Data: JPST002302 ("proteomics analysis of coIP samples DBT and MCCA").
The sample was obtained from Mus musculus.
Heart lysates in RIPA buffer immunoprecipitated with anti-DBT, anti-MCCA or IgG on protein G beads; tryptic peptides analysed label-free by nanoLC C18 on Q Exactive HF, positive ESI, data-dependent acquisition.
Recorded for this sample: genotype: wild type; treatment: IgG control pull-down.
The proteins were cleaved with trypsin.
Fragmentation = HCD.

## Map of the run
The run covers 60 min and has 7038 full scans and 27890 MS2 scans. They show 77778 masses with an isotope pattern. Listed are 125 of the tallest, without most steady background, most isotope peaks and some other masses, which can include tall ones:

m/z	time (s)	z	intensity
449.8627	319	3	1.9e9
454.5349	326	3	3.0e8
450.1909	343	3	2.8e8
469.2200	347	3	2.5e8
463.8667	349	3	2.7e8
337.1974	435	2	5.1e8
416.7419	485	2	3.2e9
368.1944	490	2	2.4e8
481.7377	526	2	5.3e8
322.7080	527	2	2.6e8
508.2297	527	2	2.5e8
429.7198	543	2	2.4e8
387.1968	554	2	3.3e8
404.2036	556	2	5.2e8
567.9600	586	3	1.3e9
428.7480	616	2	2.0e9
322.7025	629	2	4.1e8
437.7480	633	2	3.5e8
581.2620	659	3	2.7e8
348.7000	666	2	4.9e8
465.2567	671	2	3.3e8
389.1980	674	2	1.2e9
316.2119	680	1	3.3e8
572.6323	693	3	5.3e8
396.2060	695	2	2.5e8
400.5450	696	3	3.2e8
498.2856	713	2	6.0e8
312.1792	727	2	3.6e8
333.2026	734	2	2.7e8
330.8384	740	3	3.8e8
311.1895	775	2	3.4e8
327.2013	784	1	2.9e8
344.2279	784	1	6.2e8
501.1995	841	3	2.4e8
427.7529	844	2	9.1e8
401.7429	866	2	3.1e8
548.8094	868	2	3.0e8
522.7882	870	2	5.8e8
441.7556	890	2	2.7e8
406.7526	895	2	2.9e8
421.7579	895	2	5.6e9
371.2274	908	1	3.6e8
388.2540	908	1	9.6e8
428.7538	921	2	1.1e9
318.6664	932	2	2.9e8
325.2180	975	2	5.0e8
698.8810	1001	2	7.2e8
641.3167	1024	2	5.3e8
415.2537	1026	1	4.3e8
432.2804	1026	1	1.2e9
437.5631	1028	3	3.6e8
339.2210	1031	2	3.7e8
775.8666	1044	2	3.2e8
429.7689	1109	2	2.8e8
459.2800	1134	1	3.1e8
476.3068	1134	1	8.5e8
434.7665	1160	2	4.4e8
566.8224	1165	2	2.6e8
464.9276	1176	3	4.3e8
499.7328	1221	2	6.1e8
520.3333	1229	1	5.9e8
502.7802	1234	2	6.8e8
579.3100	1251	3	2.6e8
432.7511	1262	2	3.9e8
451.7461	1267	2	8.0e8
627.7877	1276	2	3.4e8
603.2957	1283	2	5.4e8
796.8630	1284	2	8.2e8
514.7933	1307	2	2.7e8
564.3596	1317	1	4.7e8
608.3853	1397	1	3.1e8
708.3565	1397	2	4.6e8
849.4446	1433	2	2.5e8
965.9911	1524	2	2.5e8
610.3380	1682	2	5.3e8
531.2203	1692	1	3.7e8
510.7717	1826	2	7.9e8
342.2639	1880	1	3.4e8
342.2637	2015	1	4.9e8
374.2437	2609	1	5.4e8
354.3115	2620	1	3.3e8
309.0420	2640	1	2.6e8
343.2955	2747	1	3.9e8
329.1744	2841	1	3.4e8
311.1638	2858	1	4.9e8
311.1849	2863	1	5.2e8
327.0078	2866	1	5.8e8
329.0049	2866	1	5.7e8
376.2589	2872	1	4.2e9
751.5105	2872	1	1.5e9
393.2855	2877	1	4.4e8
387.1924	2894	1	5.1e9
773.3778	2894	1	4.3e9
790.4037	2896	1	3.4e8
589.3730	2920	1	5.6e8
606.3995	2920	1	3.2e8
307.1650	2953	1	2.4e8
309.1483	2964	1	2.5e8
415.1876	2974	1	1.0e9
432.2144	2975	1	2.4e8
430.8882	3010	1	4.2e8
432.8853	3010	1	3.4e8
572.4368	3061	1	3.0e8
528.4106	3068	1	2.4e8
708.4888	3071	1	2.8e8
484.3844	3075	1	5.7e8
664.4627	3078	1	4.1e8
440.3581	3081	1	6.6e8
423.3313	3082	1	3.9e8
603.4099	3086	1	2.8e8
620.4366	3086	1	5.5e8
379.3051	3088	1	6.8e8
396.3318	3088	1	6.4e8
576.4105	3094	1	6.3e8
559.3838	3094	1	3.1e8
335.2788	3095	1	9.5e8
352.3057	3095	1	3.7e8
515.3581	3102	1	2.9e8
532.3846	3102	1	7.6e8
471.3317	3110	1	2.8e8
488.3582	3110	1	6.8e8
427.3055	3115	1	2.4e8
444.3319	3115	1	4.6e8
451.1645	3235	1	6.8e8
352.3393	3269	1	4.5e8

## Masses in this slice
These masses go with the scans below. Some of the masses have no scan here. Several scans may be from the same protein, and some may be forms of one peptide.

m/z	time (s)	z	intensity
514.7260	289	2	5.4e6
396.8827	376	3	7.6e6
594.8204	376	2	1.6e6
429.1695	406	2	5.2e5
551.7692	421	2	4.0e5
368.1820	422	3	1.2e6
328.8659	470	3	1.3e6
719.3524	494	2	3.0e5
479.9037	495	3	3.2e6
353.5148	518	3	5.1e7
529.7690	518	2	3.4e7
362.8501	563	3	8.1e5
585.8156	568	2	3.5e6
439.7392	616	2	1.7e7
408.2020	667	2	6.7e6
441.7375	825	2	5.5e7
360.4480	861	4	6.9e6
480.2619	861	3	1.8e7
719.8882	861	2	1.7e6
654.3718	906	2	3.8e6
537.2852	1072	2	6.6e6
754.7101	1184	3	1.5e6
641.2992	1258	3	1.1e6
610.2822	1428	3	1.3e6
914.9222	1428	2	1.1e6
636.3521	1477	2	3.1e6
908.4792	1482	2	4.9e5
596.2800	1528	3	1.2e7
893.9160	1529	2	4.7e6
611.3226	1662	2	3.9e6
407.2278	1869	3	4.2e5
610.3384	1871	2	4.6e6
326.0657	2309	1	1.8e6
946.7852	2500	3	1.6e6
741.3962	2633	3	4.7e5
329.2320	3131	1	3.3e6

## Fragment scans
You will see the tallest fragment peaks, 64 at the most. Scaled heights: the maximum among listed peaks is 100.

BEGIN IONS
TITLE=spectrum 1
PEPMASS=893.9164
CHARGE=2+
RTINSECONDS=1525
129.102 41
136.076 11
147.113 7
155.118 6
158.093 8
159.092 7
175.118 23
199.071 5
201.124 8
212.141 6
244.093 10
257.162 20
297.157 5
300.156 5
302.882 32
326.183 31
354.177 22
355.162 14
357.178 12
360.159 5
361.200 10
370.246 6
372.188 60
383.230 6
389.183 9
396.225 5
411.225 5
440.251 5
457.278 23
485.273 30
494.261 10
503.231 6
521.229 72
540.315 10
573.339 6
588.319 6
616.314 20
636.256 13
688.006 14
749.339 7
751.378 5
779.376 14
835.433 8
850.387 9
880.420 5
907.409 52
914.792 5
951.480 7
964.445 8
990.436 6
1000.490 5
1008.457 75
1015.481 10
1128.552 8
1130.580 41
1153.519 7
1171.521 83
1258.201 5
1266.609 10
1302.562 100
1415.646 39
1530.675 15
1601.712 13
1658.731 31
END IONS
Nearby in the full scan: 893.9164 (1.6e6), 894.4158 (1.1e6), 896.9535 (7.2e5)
Interpretation: KGADIMYTGTLDC[Carbamidomethyl]WR
Confidence in the match: very high
Source protein: ADP/ATP translocase 1 (Slc25a4, P48962)
Annotation: immonium Y 136.076 | y1-NH3 158.093 | immonium W 159.092 | y1 175.118 | int. GAD 244.093 | b3 257.162 | int. ADI 300.156 | b4-H2O 354.177 | b4-NH3 355.162 | int. GADI 357.178 | int. DIM 360.159 | y2 361.200 | b4 372.188 | a5 457.278 | b5 485.273 | y3 521.229 | a6 588.319 | b6 616.314 | y4 636.256 | y5 749.339 | a7 751.378 | b7 779.376 | y6 850.387 | b8 880.420 | y7 907.409 | y8 1008.457 | y9-H2O 1153.519 | y9 1171.521 | b12 1266.609 | y10 1302.562 | y11 1415.646 | y12 1530.675 | y13 1601.712 | y14 1658.731

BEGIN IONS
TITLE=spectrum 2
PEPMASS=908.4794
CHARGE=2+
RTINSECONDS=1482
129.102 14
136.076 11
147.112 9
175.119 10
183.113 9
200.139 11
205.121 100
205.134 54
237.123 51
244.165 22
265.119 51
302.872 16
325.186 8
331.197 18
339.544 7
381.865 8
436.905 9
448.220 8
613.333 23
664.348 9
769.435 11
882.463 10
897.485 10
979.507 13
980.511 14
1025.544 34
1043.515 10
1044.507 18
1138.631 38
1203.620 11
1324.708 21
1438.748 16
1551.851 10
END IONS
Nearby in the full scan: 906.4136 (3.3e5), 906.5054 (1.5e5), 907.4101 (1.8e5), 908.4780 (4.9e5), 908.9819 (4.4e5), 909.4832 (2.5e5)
Interpretation: TYLNWLQQRP[Oxidation]GQAPK
Confidence in the match: low
Source protein: Immunoglobulin kappa variable 1-132 (Igkv1-132, A0A0B4J1H9), if the peptide is right
Annotation: y1-H2O 129.102 | immonium Y 136.076 | y1 147.112 | a2 237.123 | y2 244.165 | b2 265.119 | y6 613.333 | y7 769.435 | y8 897.485 | y9 1025.544 | y10 1138.631 | b9 1203.620 | y11 1324.708 | y12 1438.748 | y13 1551.851

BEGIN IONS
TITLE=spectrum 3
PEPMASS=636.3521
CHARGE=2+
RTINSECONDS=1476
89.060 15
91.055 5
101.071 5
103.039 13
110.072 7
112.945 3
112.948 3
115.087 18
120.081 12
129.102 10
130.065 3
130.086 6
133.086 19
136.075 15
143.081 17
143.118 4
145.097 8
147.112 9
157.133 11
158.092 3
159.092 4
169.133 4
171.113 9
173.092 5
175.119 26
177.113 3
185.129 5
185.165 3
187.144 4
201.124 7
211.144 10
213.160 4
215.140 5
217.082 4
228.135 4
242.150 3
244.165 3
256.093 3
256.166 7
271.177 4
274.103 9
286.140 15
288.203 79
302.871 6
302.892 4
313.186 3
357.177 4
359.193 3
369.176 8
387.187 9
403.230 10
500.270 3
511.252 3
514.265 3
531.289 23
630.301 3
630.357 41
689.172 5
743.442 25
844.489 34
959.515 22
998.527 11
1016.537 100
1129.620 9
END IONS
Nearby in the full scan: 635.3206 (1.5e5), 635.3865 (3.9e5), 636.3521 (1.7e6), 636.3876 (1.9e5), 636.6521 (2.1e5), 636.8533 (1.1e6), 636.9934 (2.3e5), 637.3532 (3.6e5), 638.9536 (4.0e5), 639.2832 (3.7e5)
Interpretation: AAIGDTLVQDIR
Confidence in the match: very high
Source protein: Phenazine biosynthesis-like domain-containing protein 1 (Pbld1, Q9DCG6) (or a close relative)
Annotation: immonium Q 101.071 | a2 115.087 | b2 143.081 | int. IG-CO 143.118 | int. AI-CO 157.133 | y1-NH3 158.092 | int. IG 171.113 | y1 175.119 | int. AI 185.129 | int. LV-CO 185.165 | int. TL-CO 187.144 | int. LV 213.160 | int. TL 215.140 | int. DT 217.082 | int. VQ 228.135 | int. AIG 242.150 | int. GDT-H2O 256.093 | b3 256.166 | y2-NH3 271.177 | int. GDT 274.103 | int. IGD 286.140 | y2 288.203 | b4 313.186 | int. QDI 357.177 | int. IGDT 387.187 | y3 403.230 | b6-H2O 511.252 | y4-NH3 514.265 | y4 531.289 | y5 630.357 | y6 743.442 | y7 844.489 | y8 959.515 | y9-H2O 998.527 | y9 1016.537 | y10 1129.620

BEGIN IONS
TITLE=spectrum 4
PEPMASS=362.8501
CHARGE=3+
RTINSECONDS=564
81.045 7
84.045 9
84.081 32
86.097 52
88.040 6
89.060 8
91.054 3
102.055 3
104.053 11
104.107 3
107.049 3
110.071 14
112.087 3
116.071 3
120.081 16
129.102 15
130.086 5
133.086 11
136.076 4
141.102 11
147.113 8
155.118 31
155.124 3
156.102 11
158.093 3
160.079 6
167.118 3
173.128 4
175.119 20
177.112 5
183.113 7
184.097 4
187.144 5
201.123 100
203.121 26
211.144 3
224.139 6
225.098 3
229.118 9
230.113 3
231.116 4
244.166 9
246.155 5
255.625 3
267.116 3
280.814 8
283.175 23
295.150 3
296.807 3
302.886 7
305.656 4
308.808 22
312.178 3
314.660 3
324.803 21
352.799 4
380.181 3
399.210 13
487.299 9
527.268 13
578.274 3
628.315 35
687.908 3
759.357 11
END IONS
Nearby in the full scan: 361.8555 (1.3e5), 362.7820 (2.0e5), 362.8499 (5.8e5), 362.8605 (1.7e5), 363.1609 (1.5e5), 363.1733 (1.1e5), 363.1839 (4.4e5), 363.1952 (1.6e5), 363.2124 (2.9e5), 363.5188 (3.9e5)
Interpretation: DIVMTQSHR
Confidence in the match: very high
Source protein: V(Kappa) gene product (A2NUE7)
Annotation: immonium Q-NH3 84.045 | immonium L/I 86.097 | a1 88.040 | immonium M 104.053 | immonium H 110.071 | immonium R-NH3 112.087 | y1-NH3 158.093 | y1 175.119 | a2 201.123 | int. VM-CO 203.121 | int. SH 225.098 | b2 229.118 | int. TQ 230.113 | int. VM 231.116 | y4-NH3++ 255.625 | y2-NH3 295.150 | y5-H2O++ 305.656 | y2 312.178 | y5++ 314.660 | y6++ 380.181 | y3 399.210 | y4 527.268 | y5 628.315 | y6 759.357

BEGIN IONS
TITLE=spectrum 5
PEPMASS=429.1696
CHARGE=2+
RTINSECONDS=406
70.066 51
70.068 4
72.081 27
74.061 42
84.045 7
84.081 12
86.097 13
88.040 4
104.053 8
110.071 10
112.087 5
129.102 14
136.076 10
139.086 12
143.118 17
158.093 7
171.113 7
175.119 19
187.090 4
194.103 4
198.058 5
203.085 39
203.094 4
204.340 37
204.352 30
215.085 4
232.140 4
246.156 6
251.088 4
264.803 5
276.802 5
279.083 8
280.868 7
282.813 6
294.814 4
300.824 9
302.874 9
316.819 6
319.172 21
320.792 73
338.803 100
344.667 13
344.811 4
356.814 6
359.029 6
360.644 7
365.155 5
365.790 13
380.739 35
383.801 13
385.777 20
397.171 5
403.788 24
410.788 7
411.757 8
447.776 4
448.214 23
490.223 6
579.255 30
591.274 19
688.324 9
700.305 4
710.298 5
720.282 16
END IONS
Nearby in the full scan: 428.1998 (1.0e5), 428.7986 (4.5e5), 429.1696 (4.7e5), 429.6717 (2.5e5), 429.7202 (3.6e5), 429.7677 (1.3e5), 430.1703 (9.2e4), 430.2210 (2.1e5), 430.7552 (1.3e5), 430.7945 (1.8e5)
Interpretation: M[Oxidation]MMQ[Deamidated]SGR
Confidence in the match: high
Source protein: ADP/ATP translocase 1 (Slc25a4, P48962) (or a close relative)
Annotation: immonium M 104.053 | immonium R-NH3 112.087 | y1-NH3 158.093 | y1 175.119 | b2-CH4SO 215.085 | y2 232.140 | a2 251.088 | b2 279.083 | y3 319.172 | precursor-CH4SO++ 397.171 | y4 448.214 | y5 579.255 | y6 710.298

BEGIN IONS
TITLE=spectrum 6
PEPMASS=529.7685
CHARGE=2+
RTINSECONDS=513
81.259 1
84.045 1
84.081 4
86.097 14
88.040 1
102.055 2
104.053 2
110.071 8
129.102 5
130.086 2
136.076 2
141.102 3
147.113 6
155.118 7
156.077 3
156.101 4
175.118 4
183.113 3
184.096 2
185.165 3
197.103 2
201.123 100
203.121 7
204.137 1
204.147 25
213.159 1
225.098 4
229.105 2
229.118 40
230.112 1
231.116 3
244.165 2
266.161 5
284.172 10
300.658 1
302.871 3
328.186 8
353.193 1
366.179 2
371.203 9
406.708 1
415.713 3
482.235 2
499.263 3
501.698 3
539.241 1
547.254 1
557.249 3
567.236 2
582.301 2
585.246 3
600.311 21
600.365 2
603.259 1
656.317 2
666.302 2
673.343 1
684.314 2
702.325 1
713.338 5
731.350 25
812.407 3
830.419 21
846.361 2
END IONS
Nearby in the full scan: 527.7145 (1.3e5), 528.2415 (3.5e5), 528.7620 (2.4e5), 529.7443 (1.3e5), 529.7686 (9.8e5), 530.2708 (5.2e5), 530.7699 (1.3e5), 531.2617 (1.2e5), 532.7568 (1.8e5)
Interpretation: DIVMTQSHK
Confidence in the match: very high
Source protein: Immunoglobulin kappa variable 6-23 (Igkv6-23, A0A140T8N5)
Annotation: immonium Q-NH3 84.045 | immonium K-NH3 84.081 | immonium L/I 86.097 | a1 88.040 | immonium M 104.053 | immonium H 110.071 | y1-H2O 129.102 | y1-NH3 130.086 | y1 147.113 | int. IV-CO 185.165 | int. SH-CO 197.103 | a2 201.123 | int. VM-CO 203.121 | int. IV 213.159 | int. SH 225.098 | b2 229.118 | int. TQ 230.112 | int. VM 231.116 | y2-H2O 266.161 | y2 284.172 | y5++ 300.658 | b3 328.186 | y3-H2O 353.193 | y6++ 366.179 | y3 371.203 | y7-H2O++ 406.708 | y7++ 415.713 | y4-NH3 482.235 | y4 499.263 | y5-H2O 582.301 | y5 600.311 | y6-H2O 713.338 | y6 731.350 | y7-H2O 812.407 | y7 830.419

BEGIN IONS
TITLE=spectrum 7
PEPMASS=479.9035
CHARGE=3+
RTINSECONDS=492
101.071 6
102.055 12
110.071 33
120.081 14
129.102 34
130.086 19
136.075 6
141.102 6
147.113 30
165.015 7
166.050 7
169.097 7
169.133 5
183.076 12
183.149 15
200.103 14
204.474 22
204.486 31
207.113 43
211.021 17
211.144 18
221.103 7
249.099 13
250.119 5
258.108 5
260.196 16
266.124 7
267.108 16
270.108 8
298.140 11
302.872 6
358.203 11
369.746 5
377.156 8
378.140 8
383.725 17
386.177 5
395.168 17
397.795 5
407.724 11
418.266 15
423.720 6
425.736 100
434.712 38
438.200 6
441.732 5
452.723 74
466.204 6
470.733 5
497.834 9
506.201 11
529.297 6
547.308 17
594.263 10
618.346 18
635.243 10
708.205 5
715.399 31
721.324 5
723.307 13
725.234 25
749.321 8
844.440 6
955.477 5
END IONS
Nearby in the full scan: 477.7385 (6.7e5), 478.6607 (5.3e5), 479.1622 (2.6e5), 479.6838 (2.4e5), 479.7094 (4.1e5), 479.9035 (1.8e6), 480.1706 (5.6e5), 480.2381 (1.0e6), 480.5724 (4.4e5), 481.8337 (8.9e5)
Interpretation: AQEHQEPAESALK
Confidence in the match: very high
Source protein: Ubiquinone biosynthesis O-methyltransferase, mitochondrial (Coq3, Q8BMS4)
Annotation: immonium Q 101.071 | immonium E 102.055 | immonium H 110.071 | y1-H2O 129.102 | y1-NH3 130.086 | y1 147.113 | b2-NH3 183.076 | b2 200.103 | y2 260.196 | int. EPA 298.140 | y7++ 358.203 | int. QEH-H2O 377.156 | int. QEH 395.168 | y4 418.266 | b4 466.204 | y5-H2O 529.297 | y5 547.308 | b5 594.263 | y6 618.346 | y7 715.399 | b6 723.307 | y8 844.440 | y9-NH3 955.477

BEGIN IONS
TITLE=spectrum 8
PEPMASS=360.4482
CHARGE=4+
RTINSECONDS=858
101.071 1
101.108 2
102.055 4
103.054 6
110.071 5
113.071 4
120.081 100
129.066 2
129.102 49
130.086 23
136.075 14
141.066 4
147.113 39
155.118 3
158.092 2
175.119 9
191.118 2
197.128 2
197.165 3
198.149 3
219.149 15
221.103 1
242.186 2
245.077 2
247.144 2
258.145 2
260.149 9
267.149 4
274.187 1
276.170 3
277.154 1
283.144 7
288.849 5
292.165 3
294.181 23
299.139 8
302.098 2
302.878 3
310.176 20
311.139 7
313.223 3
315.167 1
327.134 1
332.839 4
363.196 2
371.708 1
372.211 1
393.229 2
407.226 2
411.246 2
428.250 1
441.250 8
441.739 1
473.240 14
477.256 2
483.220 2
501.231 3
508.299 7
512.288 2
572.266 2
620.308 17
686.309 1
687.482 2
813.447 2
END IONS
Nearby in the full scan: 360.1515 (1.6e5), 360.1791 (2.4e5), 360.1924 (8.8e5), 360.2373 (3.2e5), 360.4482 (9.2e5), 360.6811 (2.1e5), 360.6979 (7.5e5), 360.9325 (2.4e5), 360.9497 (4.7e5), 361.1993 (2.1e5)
Interpretation: KIAKDEGANAFFK
Confidence in the match: very high
Source protein: ADP/ATP translocase 1 (Slc25a4, P48962)
Annotation: int. GA-CO 101.071 | a1 101.108 | immonium E 102.055 | immonium F 120.081 | int. GA 129.066 | y1-H2O 129.102 | y1-NH3 130.086 | y1 147.113 | b2 242.186 | int. DE 245.077 | y2-H2O 276.170 | y2-NH3 277.154 | y2 294.181 | int. DEG 302.098 | b3 313.223 | int. AKD 315.167 | b7-NH3++ 363.196 | b7++ 371.708 | b8++ 407.226 | int. IAKD 428.250 | y3 441.250 | y4 512.288 | b8 813.447

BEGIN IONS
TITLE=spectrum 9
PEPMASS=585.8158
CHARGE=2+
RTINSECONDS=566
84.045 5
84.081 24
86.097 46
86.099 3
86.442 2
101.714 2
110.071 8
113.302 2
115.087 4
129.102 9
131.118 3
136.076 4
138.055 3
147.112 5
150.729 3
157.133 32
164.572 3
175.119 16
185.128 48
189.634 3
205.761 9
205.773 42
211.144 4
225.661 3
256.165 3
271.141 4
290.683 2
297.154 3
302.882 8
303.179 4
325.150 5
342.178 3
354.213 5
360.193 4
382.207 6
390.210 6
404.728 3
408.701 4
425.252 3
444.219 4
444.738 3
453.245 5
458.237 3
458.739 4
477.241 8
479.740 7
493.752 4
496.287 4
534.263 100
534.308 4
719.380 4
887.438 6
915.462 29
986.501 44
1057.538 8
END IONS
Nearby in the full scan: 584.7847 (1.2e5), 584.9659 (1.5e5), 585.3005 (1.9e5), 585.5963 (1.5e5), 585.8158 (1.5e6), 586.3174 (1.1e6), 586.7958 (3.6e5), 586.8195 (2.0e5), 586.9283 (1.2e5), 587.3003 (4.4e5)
Interpretation: LAAD[Dehydrated]VGKGSSQR
Confidence in the match: high
Source protein: ADP/ATP translocase 1 (Slc25a4, P48962)
Annotation: immonium Q-NH3 84.045 | immonium K-NH3 84.081 | immonium L/I 86.097 | a2 157.133 | y1 175.119 | b2 185.128 | b3 256.165 | y2 303.179 | int. AD[Dehydrated]VG 325.150 | y7++ 360.193 | b9-H2O++ 382.207 | y3 390.210 | y9++ 458.237 | y4 477.241 | y10++ 493.752 | y5 534.263 | y7 719.380 | y9 915.462 | y10 986.501 | y11 1057.538

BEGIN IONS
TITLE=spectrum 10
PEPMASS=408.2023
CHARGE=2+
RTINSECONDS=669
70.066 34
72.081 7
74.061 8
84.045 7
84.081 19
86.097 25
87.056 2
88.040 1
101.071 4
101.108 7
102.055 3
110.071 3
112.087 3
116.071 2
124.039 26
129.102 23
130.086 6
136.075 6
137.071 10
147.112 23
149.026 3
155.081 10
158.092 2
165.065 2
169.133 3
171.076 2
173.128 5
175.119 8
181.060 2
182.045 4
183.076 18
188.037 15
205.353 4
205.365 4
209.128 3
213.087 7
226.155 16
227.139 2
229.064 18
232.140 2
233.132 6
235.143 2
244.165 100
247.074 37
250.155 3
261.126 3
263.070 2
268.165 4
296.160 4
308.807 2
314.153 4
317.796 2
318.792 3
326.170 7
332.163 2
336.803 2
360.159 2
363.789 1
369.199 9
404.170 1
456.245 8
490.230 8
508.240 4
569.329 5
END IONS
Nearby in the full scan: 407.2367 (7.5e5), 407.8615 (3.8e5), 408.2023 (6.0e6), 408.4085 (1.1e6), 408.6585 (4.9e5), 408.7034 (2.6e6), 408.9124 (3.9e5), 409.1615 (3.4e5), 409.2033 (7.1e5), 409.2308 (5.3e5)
Interpretation: [Acetyl]-GM[Oxidation]LPDPK
Confidence in the match: high
Source protein: ADP/ATP translocase 1 (Slc25a4, P48962) (or a close relative)
Annotation: immonium P 70.066 | immonium K-NH3 84.081 | immonium L/I 86.097 | immonium D 88.040 | immonium K 101.108 | y1-H2O 129.102 | y1-NH3 130.086 | y1 147.112 | b2-CH4SO 183.076 | int. PD 213.087 | y2-H2O 226.155 | y2-NH3 227.139 | b2-H2O 229.064 | int. M[Oxidation]L-CO 233.132 | y2 244.165 | b2 247.074 | int. M[Oxidation]L 261.126 | b3-CH4SO 296.160 | int. LPD 326.170 | a3 332.163 | b3 360.159 | y4 456.245 | b5-CH4SO 508.240 | y5 569.329

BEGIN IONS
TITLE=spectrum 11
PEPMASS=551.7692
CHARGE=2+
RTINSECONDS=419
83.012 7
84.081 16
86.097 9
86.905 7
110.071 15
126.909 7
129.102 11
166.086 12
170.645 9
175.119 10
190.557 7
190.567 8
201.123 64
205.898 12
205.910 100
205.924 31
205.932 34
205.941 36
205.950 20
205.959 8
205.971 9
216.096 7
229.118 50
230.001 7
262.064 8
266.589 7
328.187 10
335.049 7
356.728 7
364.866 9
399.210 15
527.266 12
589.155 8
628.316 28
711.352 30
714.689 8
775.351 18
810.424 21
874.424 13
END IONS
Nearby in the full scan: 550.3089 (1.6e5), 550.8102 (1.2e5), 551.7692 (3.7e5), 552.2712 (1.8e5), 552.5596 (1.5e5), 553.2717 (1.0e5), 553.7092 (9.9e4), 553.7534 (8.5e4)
Compared with scan 4, the neutral mass is about 16.00 Da heavier. Recurring here: that scan's b2, y1, y3, y4 and y5. Moved by the same mass: that scan's y6 to 775.351.
Interpretation: DIVM[Oxidation]TQSHR
Confidence in the match: very high
Source protein: V(Kappa) gene product (A2NUE7)
Annotation: immonium L/I 86.097 | immonium H 110.071 | y1 175.119 | a2 201.123 | b2 229.118 | b3 328.187 | y3 399.210 | y4 527.266 | y5 628.316 | y6-CH4SO 711.352 | y6 775.351 | y7-CH4SO 810.424 | y7 874.424

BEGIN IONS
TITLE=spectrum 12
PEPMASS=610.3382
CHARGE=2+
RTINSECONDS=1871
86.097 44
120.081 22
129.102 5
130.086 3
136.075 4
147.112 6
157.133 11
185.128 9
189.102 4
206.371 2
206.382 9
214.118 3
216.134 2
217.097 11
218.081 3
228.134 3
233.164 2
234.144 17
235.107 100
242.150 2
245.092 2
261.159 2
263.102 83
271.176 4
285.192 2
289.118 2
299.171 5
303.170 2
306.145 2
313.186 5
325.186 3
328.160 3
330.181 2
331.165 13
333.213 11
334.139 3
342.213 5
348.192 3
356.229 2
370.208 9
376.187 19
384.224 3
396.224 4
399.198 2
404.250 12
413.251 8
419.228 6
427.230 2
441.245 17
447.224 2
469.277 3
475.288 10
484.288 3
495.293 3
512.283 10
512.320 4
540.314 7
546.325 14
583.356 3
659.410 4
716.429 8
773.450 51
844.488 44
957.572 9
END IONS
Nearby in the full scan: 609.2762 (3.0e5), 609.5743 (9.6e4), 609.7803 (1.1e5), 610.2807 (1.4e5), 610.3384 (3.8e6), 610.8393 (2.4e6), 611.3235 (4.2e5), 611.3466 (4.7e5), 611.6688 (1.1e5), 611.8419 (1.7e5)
Interpretation: DFLAGGIAAAVSK
Confidence in the match: very high
Source protein: ADP/ATP translocase 1 (Slc25a4, P48962)
Annotation: immonium L/I 86.097 | immonium F 120.081 | y1-H2O 129.102 | y1-NH3 130.086 | y1 147.112 | int. LA-CO 157.133 | int. LA 185.128 | int. AAA 214.118 | y2-H2O 216.134 | int. GGI 228.134 | int. FL-CO 233.164 | y2 234.144 | a2 235.107 | int. LAG 242.150 | b2-H2O 245.092 | int. FL 261.159 | b2 263.102 | int. LAGG 299.171 | int. GIAA 313.186 | y3 333.213 | a3 348.192 | b3 376.187 | y4 404.250 | a4 419.228 | b4 447.224 | y5 475.288 | y6 546.325 | y7 659.410 | y8 716.429 | y9 773.450 | y10 844.488 | y11 957.572

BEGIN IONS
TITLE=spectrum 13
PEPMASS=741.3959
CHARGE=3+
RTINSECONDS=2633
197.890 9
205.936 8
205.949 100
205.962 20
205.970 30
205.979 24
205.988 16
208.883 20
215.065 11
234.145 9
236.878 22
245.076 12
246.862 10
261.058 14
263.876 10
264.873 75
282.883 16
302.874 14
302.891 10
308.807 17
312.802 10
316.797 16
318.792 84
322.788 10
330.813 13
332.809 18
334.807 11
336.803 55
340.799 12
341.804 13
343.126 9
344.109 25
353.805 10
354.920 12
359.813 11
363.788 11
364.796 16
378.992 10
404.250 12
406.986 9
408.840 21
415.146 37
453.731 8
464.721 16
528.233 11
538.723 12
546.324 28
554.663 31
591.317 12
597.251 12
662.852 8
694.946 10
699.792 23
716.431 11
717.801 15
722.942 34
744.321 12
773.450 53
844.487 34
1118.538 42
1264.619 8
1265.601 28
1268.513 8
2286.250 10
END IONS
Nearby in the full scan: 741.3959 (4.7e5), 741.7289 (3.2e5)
Interpretation: [Carbamyl]-GDQALSFLKDFLAGGIAAAVSK
Confidence in the match: very low
Source protein: ADP/ATP translocase 1 (Slc25a4, P48962), if the peptide is right
Annotation: y2 234.145 | y4 404.250 | b5 528.233 | y6 546.324 | y8 716.431 | b7-H2O 744.321 | y9 773.450 | y10 844.487 | b10 1118.538 | b11 1265.601

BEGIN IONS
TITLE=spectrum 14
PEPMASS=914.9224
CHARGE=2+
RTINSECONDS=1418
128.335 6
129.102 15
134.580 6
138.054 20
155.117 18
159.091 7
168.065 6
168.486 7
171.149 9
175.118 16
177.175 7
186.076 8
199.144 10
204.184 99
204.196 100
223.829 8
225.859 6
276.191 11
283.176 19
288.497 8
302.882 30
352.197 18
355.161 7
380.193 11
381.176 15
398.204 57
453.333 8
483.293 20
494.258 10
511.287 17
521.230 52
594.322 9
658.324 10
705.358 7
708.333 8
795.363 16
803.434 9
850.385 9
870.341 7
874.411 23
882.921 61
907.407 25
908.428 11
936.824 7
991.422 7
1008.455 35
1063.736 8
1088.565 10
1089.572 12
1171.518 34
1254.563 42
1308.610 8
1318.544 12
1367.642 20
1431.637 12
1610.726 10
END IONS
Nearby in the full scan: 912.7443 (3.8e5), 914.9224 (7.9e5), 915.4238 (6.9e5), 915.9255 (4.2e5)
Against scan 1, this peptide measures about 42.01 Da heavier. The peaks in common include that scan's y1, y3, y6, y7, y8 and y9. Moved by the same mass: scan 1's b6 to 658.324, b12 to 1308.610.
Interpretation: [Delta:H(2)C(2)]-KGADIM[Oxidation]YTGTLDC[Carbamidomethyl]WR
Confidence in the match: high
Source protein: ADP/ATP translocase 1 (Slc25a4, P48962)
Annotation: b1 155.117 | immonium W 159.091 | y1 175.118 | b3 283.176 | b4-H2O 380.193 | b4-NH3 381.176 | b4 398.204 | a5 483.293 | b5-NH3 494.258 | b5 511.287 | y3 521.230 | b6-CH4SO 594.322 | b6 658.324 | y6 850.385 | precursor-CH4SO++ 882.921 | y7 907.407 | y8-NH3 991.422 | y8 1008.455 | y9 1171.518 | y10-CH4SO 1254.563 | b12 1308.610 | y10 1318.544 | y11-CH4SO 1367.642 | y11 1431.637 | y14-CH4SO 1610.726

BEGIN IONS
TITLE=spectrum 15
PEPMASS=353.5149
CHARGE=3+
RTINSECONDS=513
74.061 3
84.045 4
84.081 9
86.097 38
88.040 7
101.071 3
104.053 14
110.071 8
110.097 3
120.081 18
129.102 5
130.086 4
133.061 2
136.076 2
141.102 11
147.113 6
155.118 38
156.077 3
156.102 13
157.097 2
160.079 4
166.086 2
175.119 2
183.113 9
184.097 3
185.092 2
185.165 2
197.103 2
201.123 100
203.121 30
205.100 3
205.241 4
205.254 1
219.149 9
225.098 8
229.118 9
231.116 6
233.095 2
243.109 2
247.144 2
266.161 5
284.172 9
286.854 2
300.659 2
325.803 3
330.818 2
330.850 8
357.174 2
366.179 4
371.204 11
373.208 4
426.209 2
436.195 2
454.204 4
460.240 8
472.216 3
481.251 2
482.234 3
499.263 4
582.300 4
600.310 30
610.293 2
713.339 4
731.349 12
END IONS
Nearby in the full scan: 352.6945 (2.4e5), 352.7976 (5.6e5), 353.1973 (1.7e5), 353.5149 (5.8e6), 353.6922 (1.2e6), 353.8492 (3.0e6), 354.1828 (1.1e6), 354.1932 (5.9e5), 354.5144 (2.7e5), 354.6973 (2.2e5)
Same neutral mass as scan 6, at another charge and at about the same time. Shared peaks include that scan's y1, y2, y3, y4, y5, y5++, y6 and y6++.
Interpretation: DIVMTQSHK
Confidence in the match: very high
Source protein: Immunoglobulin kappa variable 6-23 (Igkv6-23, A0A140T8N5)
Annotation: y1++ 74.061 | immonium Q-NH3 84.045 | immonium K-NH3 84.081 | immonium L/I 86.097 | a1 88.040 | immonium Q 101.071 | immonium M 104.053 | immonium H 110.071 | y1-H2O 129.102 | y1-NH3 130.086 | y1 147.113 | int. SH-CO 197.103 | a2 201.123 | int. VM-CO 203.121 | int. MT-CO 205.100 | int. SH 225.098 | b2 229.118 | int. VM 231.116 | int. MT 233.095 | y2-H2O 266.161 | y2 284.172 | y5++ 300.659 | y6-H2O++ 357.174 | y6++ 366.179 | y3 371.204 | int. TQSH 454.204 | y4-H2O 481.251 | y4-NH3 482.234 | y4 499.263 | y5-H2O 582.300 | y5 600.310 | y6-H2O 713.339 | y6 731.349

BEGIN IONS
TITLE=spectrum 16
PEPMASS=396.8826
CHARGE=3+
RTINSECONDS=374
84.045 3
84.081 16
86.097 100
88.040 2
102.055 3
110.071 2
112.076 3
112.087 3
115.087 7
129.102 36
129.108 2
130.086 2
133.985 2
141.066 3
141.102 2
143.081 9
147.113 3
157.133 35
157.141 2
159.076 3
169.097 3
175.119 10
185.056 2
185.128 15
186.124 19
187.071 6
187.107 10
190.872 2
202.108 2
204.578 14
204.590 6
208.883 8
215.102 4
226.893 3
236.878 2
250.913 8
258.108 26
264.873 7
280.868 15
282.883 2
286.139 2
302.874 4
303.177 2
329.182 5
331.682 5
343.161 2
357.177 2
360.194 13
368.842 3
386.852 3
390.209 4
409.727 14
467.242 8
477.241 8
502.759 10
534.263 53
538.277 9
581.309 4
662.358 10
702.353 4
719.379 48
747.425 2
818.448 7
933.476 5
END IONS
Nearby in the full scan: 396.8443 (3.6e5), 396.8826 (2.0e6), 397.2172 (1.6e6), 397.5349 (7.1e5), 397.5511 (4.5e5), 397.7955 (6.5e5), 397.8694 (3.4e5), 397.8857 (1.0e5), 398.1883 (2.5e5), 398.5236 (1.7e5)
Against scan 9, the neutral mass is about 18.01 Da heavier. Recurring here: scan 9's b2, y1, y2, y3, y4, y5, y7 and y7++. Shifted by that mass, divided by the ion's charge: that scan's y9 to 933.476, y9++ to 467.242, y10++ to 502.759.
Interpretation: LAADVGKGSSQR
Confidence in the match: very high
Source protein: ADP/ATP translocase 1 (Slc25a4, P48962)
Annotation: immonium Q-NH3 84.045 | immonium K-NH3 84.081 | immonium L/I 86.097 | immonium D 88.040 | immonium R-NH3 112.087 | int. AA-CO 115.087 | int. AA 143.081 | a2 157.133 | int. AD-CO 159.076 | y1 175.119 | b2 185.128 | int. GK 186.124 | int. AD 187.071 | int. DV-CO 187.107 | int. DV 215.102 | int. AAD 258.108 | int. ADV 286.139 | y2 303.177 | y6++ 331.682 | int. ADVG 343.161 | int. AADV 357.177 | y7++ 360.194 | y3 390.209 | y8++ 409.727 | y9++ 467.242 | y4 477.241 | y10++ 502.759 | y5 534.263 | y11++ 538.277 | y6 662.358 | y7-NH3 702.353 | y7 719.379 | y8 818.448 | y9 933.476

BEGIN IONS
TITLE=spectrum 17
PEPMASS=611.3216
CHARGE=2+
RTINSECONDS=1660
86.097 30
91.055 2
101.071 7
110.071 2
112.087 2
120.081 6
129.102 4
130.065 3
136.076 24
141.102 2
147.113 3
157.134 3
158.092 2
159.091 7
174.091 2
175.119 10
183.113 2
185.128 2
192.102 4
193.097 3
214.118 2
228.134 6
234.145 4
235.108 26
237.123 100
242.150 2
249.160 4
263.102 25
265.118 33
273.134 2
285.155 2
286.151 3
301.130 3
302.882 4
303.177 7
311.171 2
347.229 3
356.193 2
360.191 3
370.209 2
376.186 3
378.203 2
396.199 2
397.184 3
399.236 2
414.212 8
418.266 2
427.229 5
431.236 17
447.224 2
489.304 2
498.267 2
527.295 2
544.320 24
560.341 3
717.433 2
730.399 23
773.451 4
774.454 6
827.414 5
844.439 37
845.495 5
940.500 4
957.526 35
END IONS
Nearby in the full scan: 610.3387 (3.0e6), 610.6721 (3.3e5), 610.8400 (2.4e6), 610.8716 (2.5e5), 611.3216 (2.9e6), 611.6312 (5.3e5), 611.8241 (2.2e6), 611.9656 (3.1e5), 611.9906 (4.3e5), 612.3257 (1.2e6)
Interpretation: TYLNWLQQR
Confidence in the match: very high
Source protein: Immunoglobulin kappa variable 1-132 (Igkv1-132, A0A0B4J1H9)
Annotation: immonium L/I 86.097 | immonium Q 101.071 | immonium R-NH3 112.087 | immonium Y 136.076 | y1-NH3 158.092 | immonium W 159.091 | y1 175.119 | int. LN 228.134 | a2 237.123 | int. LQ 242.150 | b2 265.118 | int. NW-CO 273.134 | y2-NH3 286.151 | int. NW 301.130 | y2 303.177 | b3-H2O 360.191 | int. LQQ 370.209 | b3 378.203 | y3-NH3 414.212 | y3 431.236 | y4-NH3 527.295 | y4 544.320 | y5 730.399 | y6-NH3 827.414 | y6 844.439 | y7-NH3 940.500 | y7 957.526

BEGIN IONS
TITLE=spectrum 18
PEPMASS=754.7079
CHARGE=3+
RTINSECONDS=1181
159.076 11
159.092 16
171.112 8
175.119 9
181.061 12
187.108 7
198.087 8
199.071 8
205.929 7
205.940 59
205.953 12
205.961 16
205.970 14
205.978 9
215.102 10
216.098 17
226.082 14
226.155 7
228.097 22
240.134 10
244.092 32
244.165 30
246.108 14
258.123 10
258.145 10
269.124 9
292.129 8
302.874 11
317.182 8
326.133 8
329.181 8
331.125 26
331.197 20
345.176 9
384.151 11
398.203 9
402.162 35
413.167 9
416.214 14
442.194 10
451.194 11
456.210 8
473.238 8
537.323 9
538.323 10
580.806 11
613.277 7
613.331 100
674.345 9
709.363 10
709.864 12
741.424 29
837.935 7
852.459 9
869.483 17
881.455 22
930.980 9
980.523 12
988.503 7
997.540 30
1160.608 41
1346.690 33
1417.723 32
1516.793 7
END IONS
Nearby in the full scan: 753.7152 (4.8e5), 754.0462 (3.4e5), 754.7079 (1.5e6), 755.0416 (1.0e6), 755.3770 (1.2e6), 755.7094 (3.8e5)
Interpretation: no confident match

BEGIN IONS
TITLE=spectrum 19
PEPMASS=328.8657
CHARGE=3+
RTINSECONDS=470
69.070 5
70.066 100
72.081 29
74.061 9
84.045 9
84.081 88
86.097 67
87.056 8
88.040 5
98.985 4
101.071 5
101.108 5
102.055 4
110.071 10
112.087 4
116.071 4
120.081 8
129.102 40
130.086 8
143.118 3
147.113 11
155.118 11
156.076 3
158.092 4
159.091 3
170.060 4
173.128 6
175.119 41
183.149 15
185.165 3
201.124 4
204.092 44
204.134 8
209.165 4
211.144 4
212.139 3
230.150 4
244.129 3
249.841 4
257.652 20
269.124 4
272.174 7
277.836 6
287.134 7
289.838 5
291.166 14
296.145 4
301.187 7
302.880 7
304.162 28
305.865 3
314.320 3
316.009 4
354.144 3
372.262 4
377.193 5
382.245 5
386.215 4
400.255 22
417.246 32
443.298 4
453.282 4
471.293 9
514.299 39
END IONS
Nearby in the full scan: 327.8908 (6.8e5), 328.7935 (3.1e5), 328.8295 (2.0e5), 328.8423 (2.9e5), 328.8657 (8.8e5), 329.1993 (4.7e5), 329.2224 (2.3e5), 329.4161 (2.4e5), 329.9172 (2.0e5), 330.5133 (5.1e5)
Interpretation: KTAVAPIER
Confidence in the match: very high
Source protein: ADP/ATP translocase 1 (Slc25a4, P48962) (or a close relative)
Annotation: immonium P 70.066 | immonium V 72.081 | immonium T 74.061 | immonium E-H2O 84.045 | immonium K-NH3 84.081 | immonium L/I 86.097 | a1 101.108 | immonium E 102.055 | immonium R-NH3 112.087 | y1-NH3 158.092 | y1 175.119 | int. PI-CO 183.149 | int. PI 211.144 | b2-H2O 212.139 | b2 230.150 | y4++ 257.652 | y2-NH3 287.134 | b3 301.187 | y2 304.162 | a4 372.262 | b4-H2O 382.245 | b4 400.255 | y3 417.246 | a5 443.298 | b5-H2O 453.282 | b5 471.293 | y4 514.299

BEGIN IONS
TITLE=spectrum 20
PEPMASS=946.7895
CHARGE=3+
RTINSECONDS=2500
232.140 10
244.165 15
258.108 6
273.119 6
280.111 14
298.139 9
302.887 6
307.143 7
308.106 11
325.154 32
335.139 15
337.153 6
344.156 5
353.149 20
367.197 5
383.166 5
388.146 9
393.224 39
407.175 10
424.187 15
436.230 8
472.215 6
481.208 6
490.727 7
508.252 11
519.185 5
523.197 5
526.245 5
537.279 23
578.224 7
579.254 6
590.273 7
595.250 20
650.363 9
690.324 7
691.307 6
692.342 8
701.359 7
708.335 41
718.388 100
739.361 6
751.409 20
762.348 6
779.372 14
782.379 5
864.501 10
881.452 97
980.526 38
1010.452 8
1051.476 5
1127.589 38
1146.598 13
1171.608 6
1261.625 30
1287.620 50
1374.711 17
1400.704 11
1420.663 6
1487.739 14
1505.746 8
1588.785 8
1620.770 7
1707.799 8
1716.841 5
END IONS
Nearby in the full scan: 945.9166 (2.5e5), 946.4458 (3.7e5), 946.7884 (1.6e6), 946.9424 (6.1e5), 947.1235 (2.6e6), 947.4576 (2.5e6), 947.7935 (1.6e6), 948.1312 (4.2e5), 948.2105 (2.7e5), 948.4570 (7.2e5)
Interpretation: [Acetyl]-YFAGNLASGGAAGATSLC[Carbamidomethyl]FVYPLDFAR
Confidence in the match: moderate
Source protein: ADP/ATP translocase 1 (Slc25a4, P48962) (or a close relative), if the peptide is right
Annotation: int. ASGG 273.119 | int. C[Carbamidomethyl]F-CO 280.111 | int. C[Carbamidomethyl]F 308.106 | a2 325.154 | b2-H2O 335.139 | b2 353.149 | y3 393.224 | int. C[Carbamidomethyl]FV 407.175 | b3 424.187 | b4 481.208 | y4 508.252 | b5-NH3 578.224 | b5 595.250 | b6-H2O 690.324 | b6-NH3 691.307 | y11-NH3++ 692.342 | y6-NH3 701.359 | b6 708.335 | y6 718.388 | b7-NH3 762.348 | b7 779.372 | y7 881.452 | y8 980.526 | b11 1051.476 | y9 1127.589 | y10 1287.620 | y11 1400.704 | y12 1487.739 | y13 1588.785 | y15 1716.841

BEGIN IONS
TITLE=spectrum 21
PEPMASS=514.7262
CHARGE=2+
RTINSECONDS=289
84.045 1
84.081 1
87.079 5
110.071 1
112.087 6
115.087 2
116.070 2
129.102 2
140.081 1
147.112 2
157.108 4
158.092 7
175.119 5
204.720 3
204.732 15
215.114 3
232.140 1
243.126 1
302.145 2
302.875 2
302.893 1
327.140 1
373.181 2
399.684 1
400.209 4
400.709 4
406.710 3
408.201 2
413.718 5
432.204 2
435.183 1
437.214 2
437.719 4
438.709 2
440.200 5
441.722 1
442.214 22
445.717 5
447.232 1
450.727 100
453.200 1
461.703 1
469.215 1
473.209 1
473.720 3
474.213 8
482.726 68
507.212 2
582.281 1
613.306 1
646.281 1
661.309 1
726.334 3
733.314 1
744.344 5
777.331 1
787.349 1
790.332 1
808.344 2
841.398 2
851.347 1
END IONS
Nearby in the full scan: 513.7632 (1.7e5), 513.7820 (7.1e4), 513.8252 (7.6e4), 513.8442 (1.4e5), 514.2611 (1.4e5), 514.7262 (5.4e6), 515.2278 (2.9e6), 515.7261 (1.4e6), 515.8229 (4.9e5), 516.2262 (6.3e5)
Interpretation: RMM[Oxidation]M[Oxidation]QSGR
Confidence in the match: low
Alternative assignments: RM[Oxidation]MM[Oxidation]QSGR, very low
The peaks do not settle the modification site.
Source protein: ADP/ATP translocase 1 (Slc25a4, P48962) (or a close relative)
Annotation under the best match: immonium Q-NH3 84.045 | immonium R-NH3 112.087 | y1-H2O 157.108 | y1-NH3 158.092 | y1 175.119 | y2-NH3 215.114 | y2 232.140 | y3-NH3 302.145 | b3 435.183 | y4 447.232 | precursor-CH4SO++ 482.726 | b5-CH4SO 646.281 | b6-CH4SO 733.314 | b7-CH4SO 790.332 | y7-CH4SO 808.344

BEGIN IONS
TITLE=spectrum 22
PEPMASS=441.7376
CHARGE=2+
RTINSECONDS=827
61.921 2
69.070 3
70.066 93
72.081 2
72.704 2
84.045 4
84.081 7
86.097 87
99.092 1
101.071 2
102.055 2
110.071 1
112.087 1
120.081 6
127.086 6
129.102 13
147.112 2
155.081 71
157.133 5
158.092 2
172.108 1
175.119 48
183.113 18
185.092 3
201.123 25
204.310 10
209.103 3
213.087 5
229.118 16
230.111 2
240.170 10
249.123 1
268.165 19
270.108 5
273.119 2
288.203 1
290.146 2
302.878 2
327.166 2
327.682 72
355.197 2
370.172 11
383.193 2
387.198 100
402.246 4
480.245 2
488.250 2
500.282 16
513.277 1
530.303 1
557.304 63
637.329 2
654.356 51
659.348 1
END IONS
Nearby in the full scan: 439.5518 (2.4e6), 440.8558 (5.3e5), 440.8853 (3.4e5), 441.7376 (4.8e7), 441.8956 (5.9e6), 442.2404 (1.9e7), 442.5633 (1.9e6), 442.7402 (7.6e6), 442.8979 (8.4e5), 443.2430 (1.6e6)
Interpretation: LDPGIPDR
Confidence in the match: very high
Source protein: Immunoglobulin kappa variable 1-132 (Igkv1-132, A0A0B4J1H9)
Annotation: immonium P 70.066 | immonium L/I 86.097 | immonium R-NH3 112.087 | int. PG-CO 127.086 | int. PG 155.081 | y1-NH3 158.092 | y1 175.119 | int. DP-CO 185.092 | a2 201.123 | int. DP 213.087 | b2 229.118 | int. PGI 268.165 | int. DPG 270.108 | y2-NH3 273.119 | y2 290.146 | y6++ 327.682 | a4 355.197 | y3-NH3 370.172 | b4 383.193 | y3 387.198 | int. PGIPD 480.245 | y4 500.282 | y5 557.304 | y6-NH3 637.329 | y6 654.356

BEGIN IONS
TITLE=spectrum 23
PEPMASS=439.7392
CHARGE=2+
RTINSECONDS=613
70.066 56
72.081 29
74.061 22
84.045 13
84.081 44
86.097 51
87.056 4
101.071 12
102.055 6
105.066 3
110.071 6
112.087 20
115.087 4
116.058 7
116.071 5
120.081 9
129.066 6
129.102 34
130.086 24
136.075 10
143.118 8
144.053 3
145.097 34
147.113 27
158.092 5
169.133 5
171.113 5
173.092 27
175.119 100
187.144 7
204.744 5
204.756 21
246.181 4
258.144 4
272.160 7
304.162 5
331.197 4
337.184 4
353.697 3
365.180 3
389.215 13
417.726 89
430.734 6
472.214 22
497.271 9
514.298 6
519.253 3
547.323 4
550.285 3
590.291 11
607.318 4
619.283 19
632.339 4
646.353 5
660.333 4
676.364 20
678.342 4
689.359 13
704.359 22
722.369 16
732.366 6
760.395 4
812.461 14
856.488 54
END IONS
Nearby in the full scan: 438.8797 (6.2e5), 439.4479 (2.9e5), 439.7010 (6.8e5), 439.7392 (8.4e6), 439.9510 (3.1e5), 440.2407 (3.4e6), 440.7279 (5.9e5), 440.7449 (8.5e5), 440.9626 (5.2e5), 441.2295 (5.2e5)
Interpretation: no confident match

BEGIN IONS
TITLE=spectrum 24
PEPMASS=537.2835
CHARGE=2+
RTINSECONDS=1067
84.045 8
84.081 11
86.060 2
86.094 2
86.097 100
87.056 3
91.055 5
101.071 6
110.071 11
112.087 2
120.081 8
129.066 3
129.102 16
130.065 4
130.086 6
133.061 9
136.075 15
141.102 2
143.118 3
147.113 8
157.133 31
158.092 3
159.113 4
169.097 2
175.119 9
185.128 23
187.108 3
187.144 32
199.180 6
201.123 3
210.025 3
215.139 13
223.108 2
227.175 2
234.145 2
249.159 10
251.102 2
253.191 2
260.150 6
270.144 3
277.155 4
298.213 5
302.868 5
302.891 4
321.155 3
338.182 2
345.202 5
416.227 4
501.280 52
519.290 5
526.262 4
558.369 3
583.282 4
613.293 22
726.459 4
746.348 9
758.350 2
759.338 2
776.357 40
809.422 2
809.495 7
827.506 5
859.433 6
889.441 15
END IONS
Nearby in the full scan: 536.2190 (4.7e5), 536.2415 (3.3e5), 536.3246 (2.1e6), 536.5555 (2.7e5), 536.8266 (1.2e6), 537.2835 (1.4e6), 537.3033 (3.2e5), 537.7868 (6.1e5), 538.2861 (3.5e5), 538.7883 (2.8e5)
Interpretation: ALIYSTSYR
Confidence in the match: moderate
Annotation: immonium L/I 86.097 | immonium R-NH3 112.087 | immonium Y 136.075 | a2 157.133 | y1-NH3 158.092 | y1 175.119 | b2 185.128 | int. LI-CO 199.180 | int. YS-CO 223.108 | int. LI 227.175 | int. IY-CO 249.159 | int. YS 251.102 | int. IY 277.155 | b3 298.213 | y2-NH3 321.155 | y2 338.182 | y4 526.262 | y5 613.293 | y6-H2O 758.350 | y6-NH3 759.338 | y6 776.357 | y7 889.441

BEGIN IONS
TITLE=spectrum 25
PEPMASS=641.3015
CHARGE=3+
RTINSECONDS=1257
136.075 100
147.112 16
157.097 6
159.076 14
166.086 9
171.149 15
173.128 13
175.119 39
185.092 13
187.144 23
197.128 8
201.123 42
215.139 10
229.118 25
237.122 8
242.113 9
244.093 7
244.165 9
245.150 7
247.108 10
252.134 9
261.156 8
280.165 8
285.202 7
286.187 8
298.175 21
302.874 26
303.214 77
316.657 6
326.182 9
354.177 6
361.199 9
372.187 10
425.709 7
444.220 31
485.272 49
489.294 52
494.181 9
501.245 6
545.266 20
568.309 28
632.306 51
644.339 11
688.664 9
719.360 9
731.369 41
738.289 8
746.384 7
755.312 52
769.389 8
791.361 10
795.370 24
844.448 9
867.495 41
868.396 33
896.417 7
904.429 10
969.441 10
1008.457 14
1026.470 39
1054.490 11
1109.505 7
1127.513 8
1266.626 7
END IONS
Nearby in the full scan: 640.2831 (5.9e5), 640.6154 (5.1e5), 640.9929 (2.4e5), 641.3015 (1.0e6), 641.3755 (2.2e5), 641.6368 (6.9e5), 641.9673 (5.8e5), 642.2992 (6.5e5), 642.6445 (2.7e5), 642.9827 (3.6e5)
Interpretation: KGADIM[Oxidation]YTGTLDC[Trioxidation]WRK
Confidence in the match: high
Source protein: ADP/ATP translocase 1 (Slc25a4, P48962)
Annotation: immonium Y 136.075 | y1 147.112 | int. TG 159.076 | int. TL-CO 187.144 | int. TL-H2O 197.128 | int. DI-CO 201.123 | int. TL 215.139 | int. DI 229.118 | int. GAD 244.093 | y3++ 245.150 | y2-H2O 285.202 | y2-NH3 286.187 | y2 303.214 | b6++ 316.657 | b4-H2O 354.177 | b4 372.187 | b5 485.272 | y3 489.294 | int. C[Trioxidation]WR 494.181 | b6-CH4SO 568.309 | b6 632.306 | b7-CH4SO 731.369 | y5-NH3 738.289 | y5 755.312 | b7 795.370 | y6 868.396 | b8 896.417 | y7 969.441 | y8-H2O 1008.457 | y8 1026.470 | b10 1054.490 | y9-H2O 1109.505 | y9 1127.513

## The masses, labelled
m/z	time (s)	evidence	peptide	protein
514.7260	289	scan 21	RMM[Oxidation]M[Oxidation]QSGR (site uncertain)	Slc25a4 (or a close relative)
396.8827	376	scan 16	LAADVGKGSSQR	Slc25a4
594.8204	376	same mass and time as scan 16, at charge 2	LAADVGKGSSQR	Slc25a4
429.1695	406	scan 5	M[Oxidation]MMQ[Deamidated]SGR	Slc25a4 (or a close relative)
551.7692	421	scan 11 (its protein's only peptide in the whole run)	DIVM[Oxidation]TQSHR	V(Kappa) gene product (A2NUE7) (rests on one peptide)
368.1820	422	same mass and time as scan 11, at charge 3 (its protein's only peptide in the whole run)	DIVM[Oxidation]TQSHR	V(Kappa) gene product (A2NUE7) (rests on one peptide)
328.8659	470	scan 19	KTAVAPIER	Slc25a4 (or a close relative)
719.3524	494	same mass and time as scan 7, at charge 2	AQEHQEPAESALK	Coq3
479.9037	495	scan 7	AQEHQEPAESALK	Coq3
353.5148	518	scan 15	DIVMTQSHK	Igkv6-23
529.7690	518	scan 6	DIVMTQSHK	Igkv6-23
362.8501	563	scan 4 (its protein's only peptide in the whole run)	DIVMTQSHR	V(Kappa) gene product (A2NUE7) (rests on one peptide)
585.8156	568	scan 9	LAAD[Dehydrated]VGKGSSQR	Slc25a4
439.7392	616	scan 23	unknown	-
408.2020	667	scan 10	[Acetyl]-GM[Oxidation]LPDPK	Slc25a4 (or a close relative)
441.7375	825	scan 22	LDPGIPDR	Igkv1-132
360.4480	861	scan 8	KIAKDEGANAFFK	Slc25a4
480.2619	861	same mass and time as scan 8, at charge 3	KIAKDEGANAFFK	Slc25a4
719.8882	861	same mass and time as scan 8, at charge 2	KIAKDEGANAFFK	Slc25a4
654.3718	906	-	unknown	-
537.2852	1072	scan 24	ALIYSTSYR (uncertain)	-
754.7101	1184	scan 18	unknown	-
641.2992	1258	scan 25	KGADIM[Oxidation]YTGTLDC[Trioxidation]WRK	Slc25a4
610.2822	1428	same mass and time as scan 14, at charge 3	[Delta:H(2)C(2)]-KGADIM[Oxidation]YTGTLDC[Carbamidomethyl]WR	Slc25a4
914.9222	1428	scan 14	[Delta:H(2)C(2)]-KGADIM[Oxidation]YTGTLDC[Carbamidomethyl]WR	Slc25a4
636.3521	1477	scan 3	AAIGDTLVQDIR	Pbld1 (or a close relative)
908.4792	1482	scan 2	TYLNWLQQRP[Oxidation]GQAPK (only a guess)	Igkv1-132, if the peptide is right
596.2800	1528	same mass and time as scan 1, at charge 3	KGADIMYTGTLDC[Carbamidomethyl]WR	Slc25a4
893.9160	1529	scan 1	KGADIMYTGTLDC[Carbamidomethyl]WR	Slc25a4
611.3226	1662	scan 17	TYLNWLQQR	Igkv1-132
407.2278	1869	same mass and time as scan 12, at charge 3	DFLAGGIAAAVSK	Slc25a4
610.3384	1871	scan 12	DFLAGGIAAAVSK	Slc25a4
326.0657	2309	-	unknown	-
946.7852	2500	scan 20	[Acetyl]-YFAGNLASGGAAGATSLC[Carbamidomethyl]FVYPLDFAR (uncertain)	Slc25a4 (or a close relative), if the peptide is right
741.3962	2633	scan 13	[Carbamyl]-GDQALSFLKDFLAGGIAAAVSK (only a guess)	Slc25a4, if the peptide is right
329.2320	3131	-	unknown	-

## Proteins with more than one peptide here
- Scans 1, 5, 8, 9, 10, 12, 14, 16, 19, 21 and 25: 9 peptides of ADP/ATP translocase 1 (Slc25a4, P48962). These scans cover residues 11-31, 141-152, 200-206 and 237-272 of its 298 residues. 4 of the peptides could also come from a close relative. Scans 13 and 20 may belong here too.
- Scans 17 and 22: 2 peptides of Immunoglobulin kappa variable 1-132 (Igkv1-132, A0A0B4J1H9). These scans cover residues 56-64 and 79-86 of its 120 residues. Scan 2 may belong here too.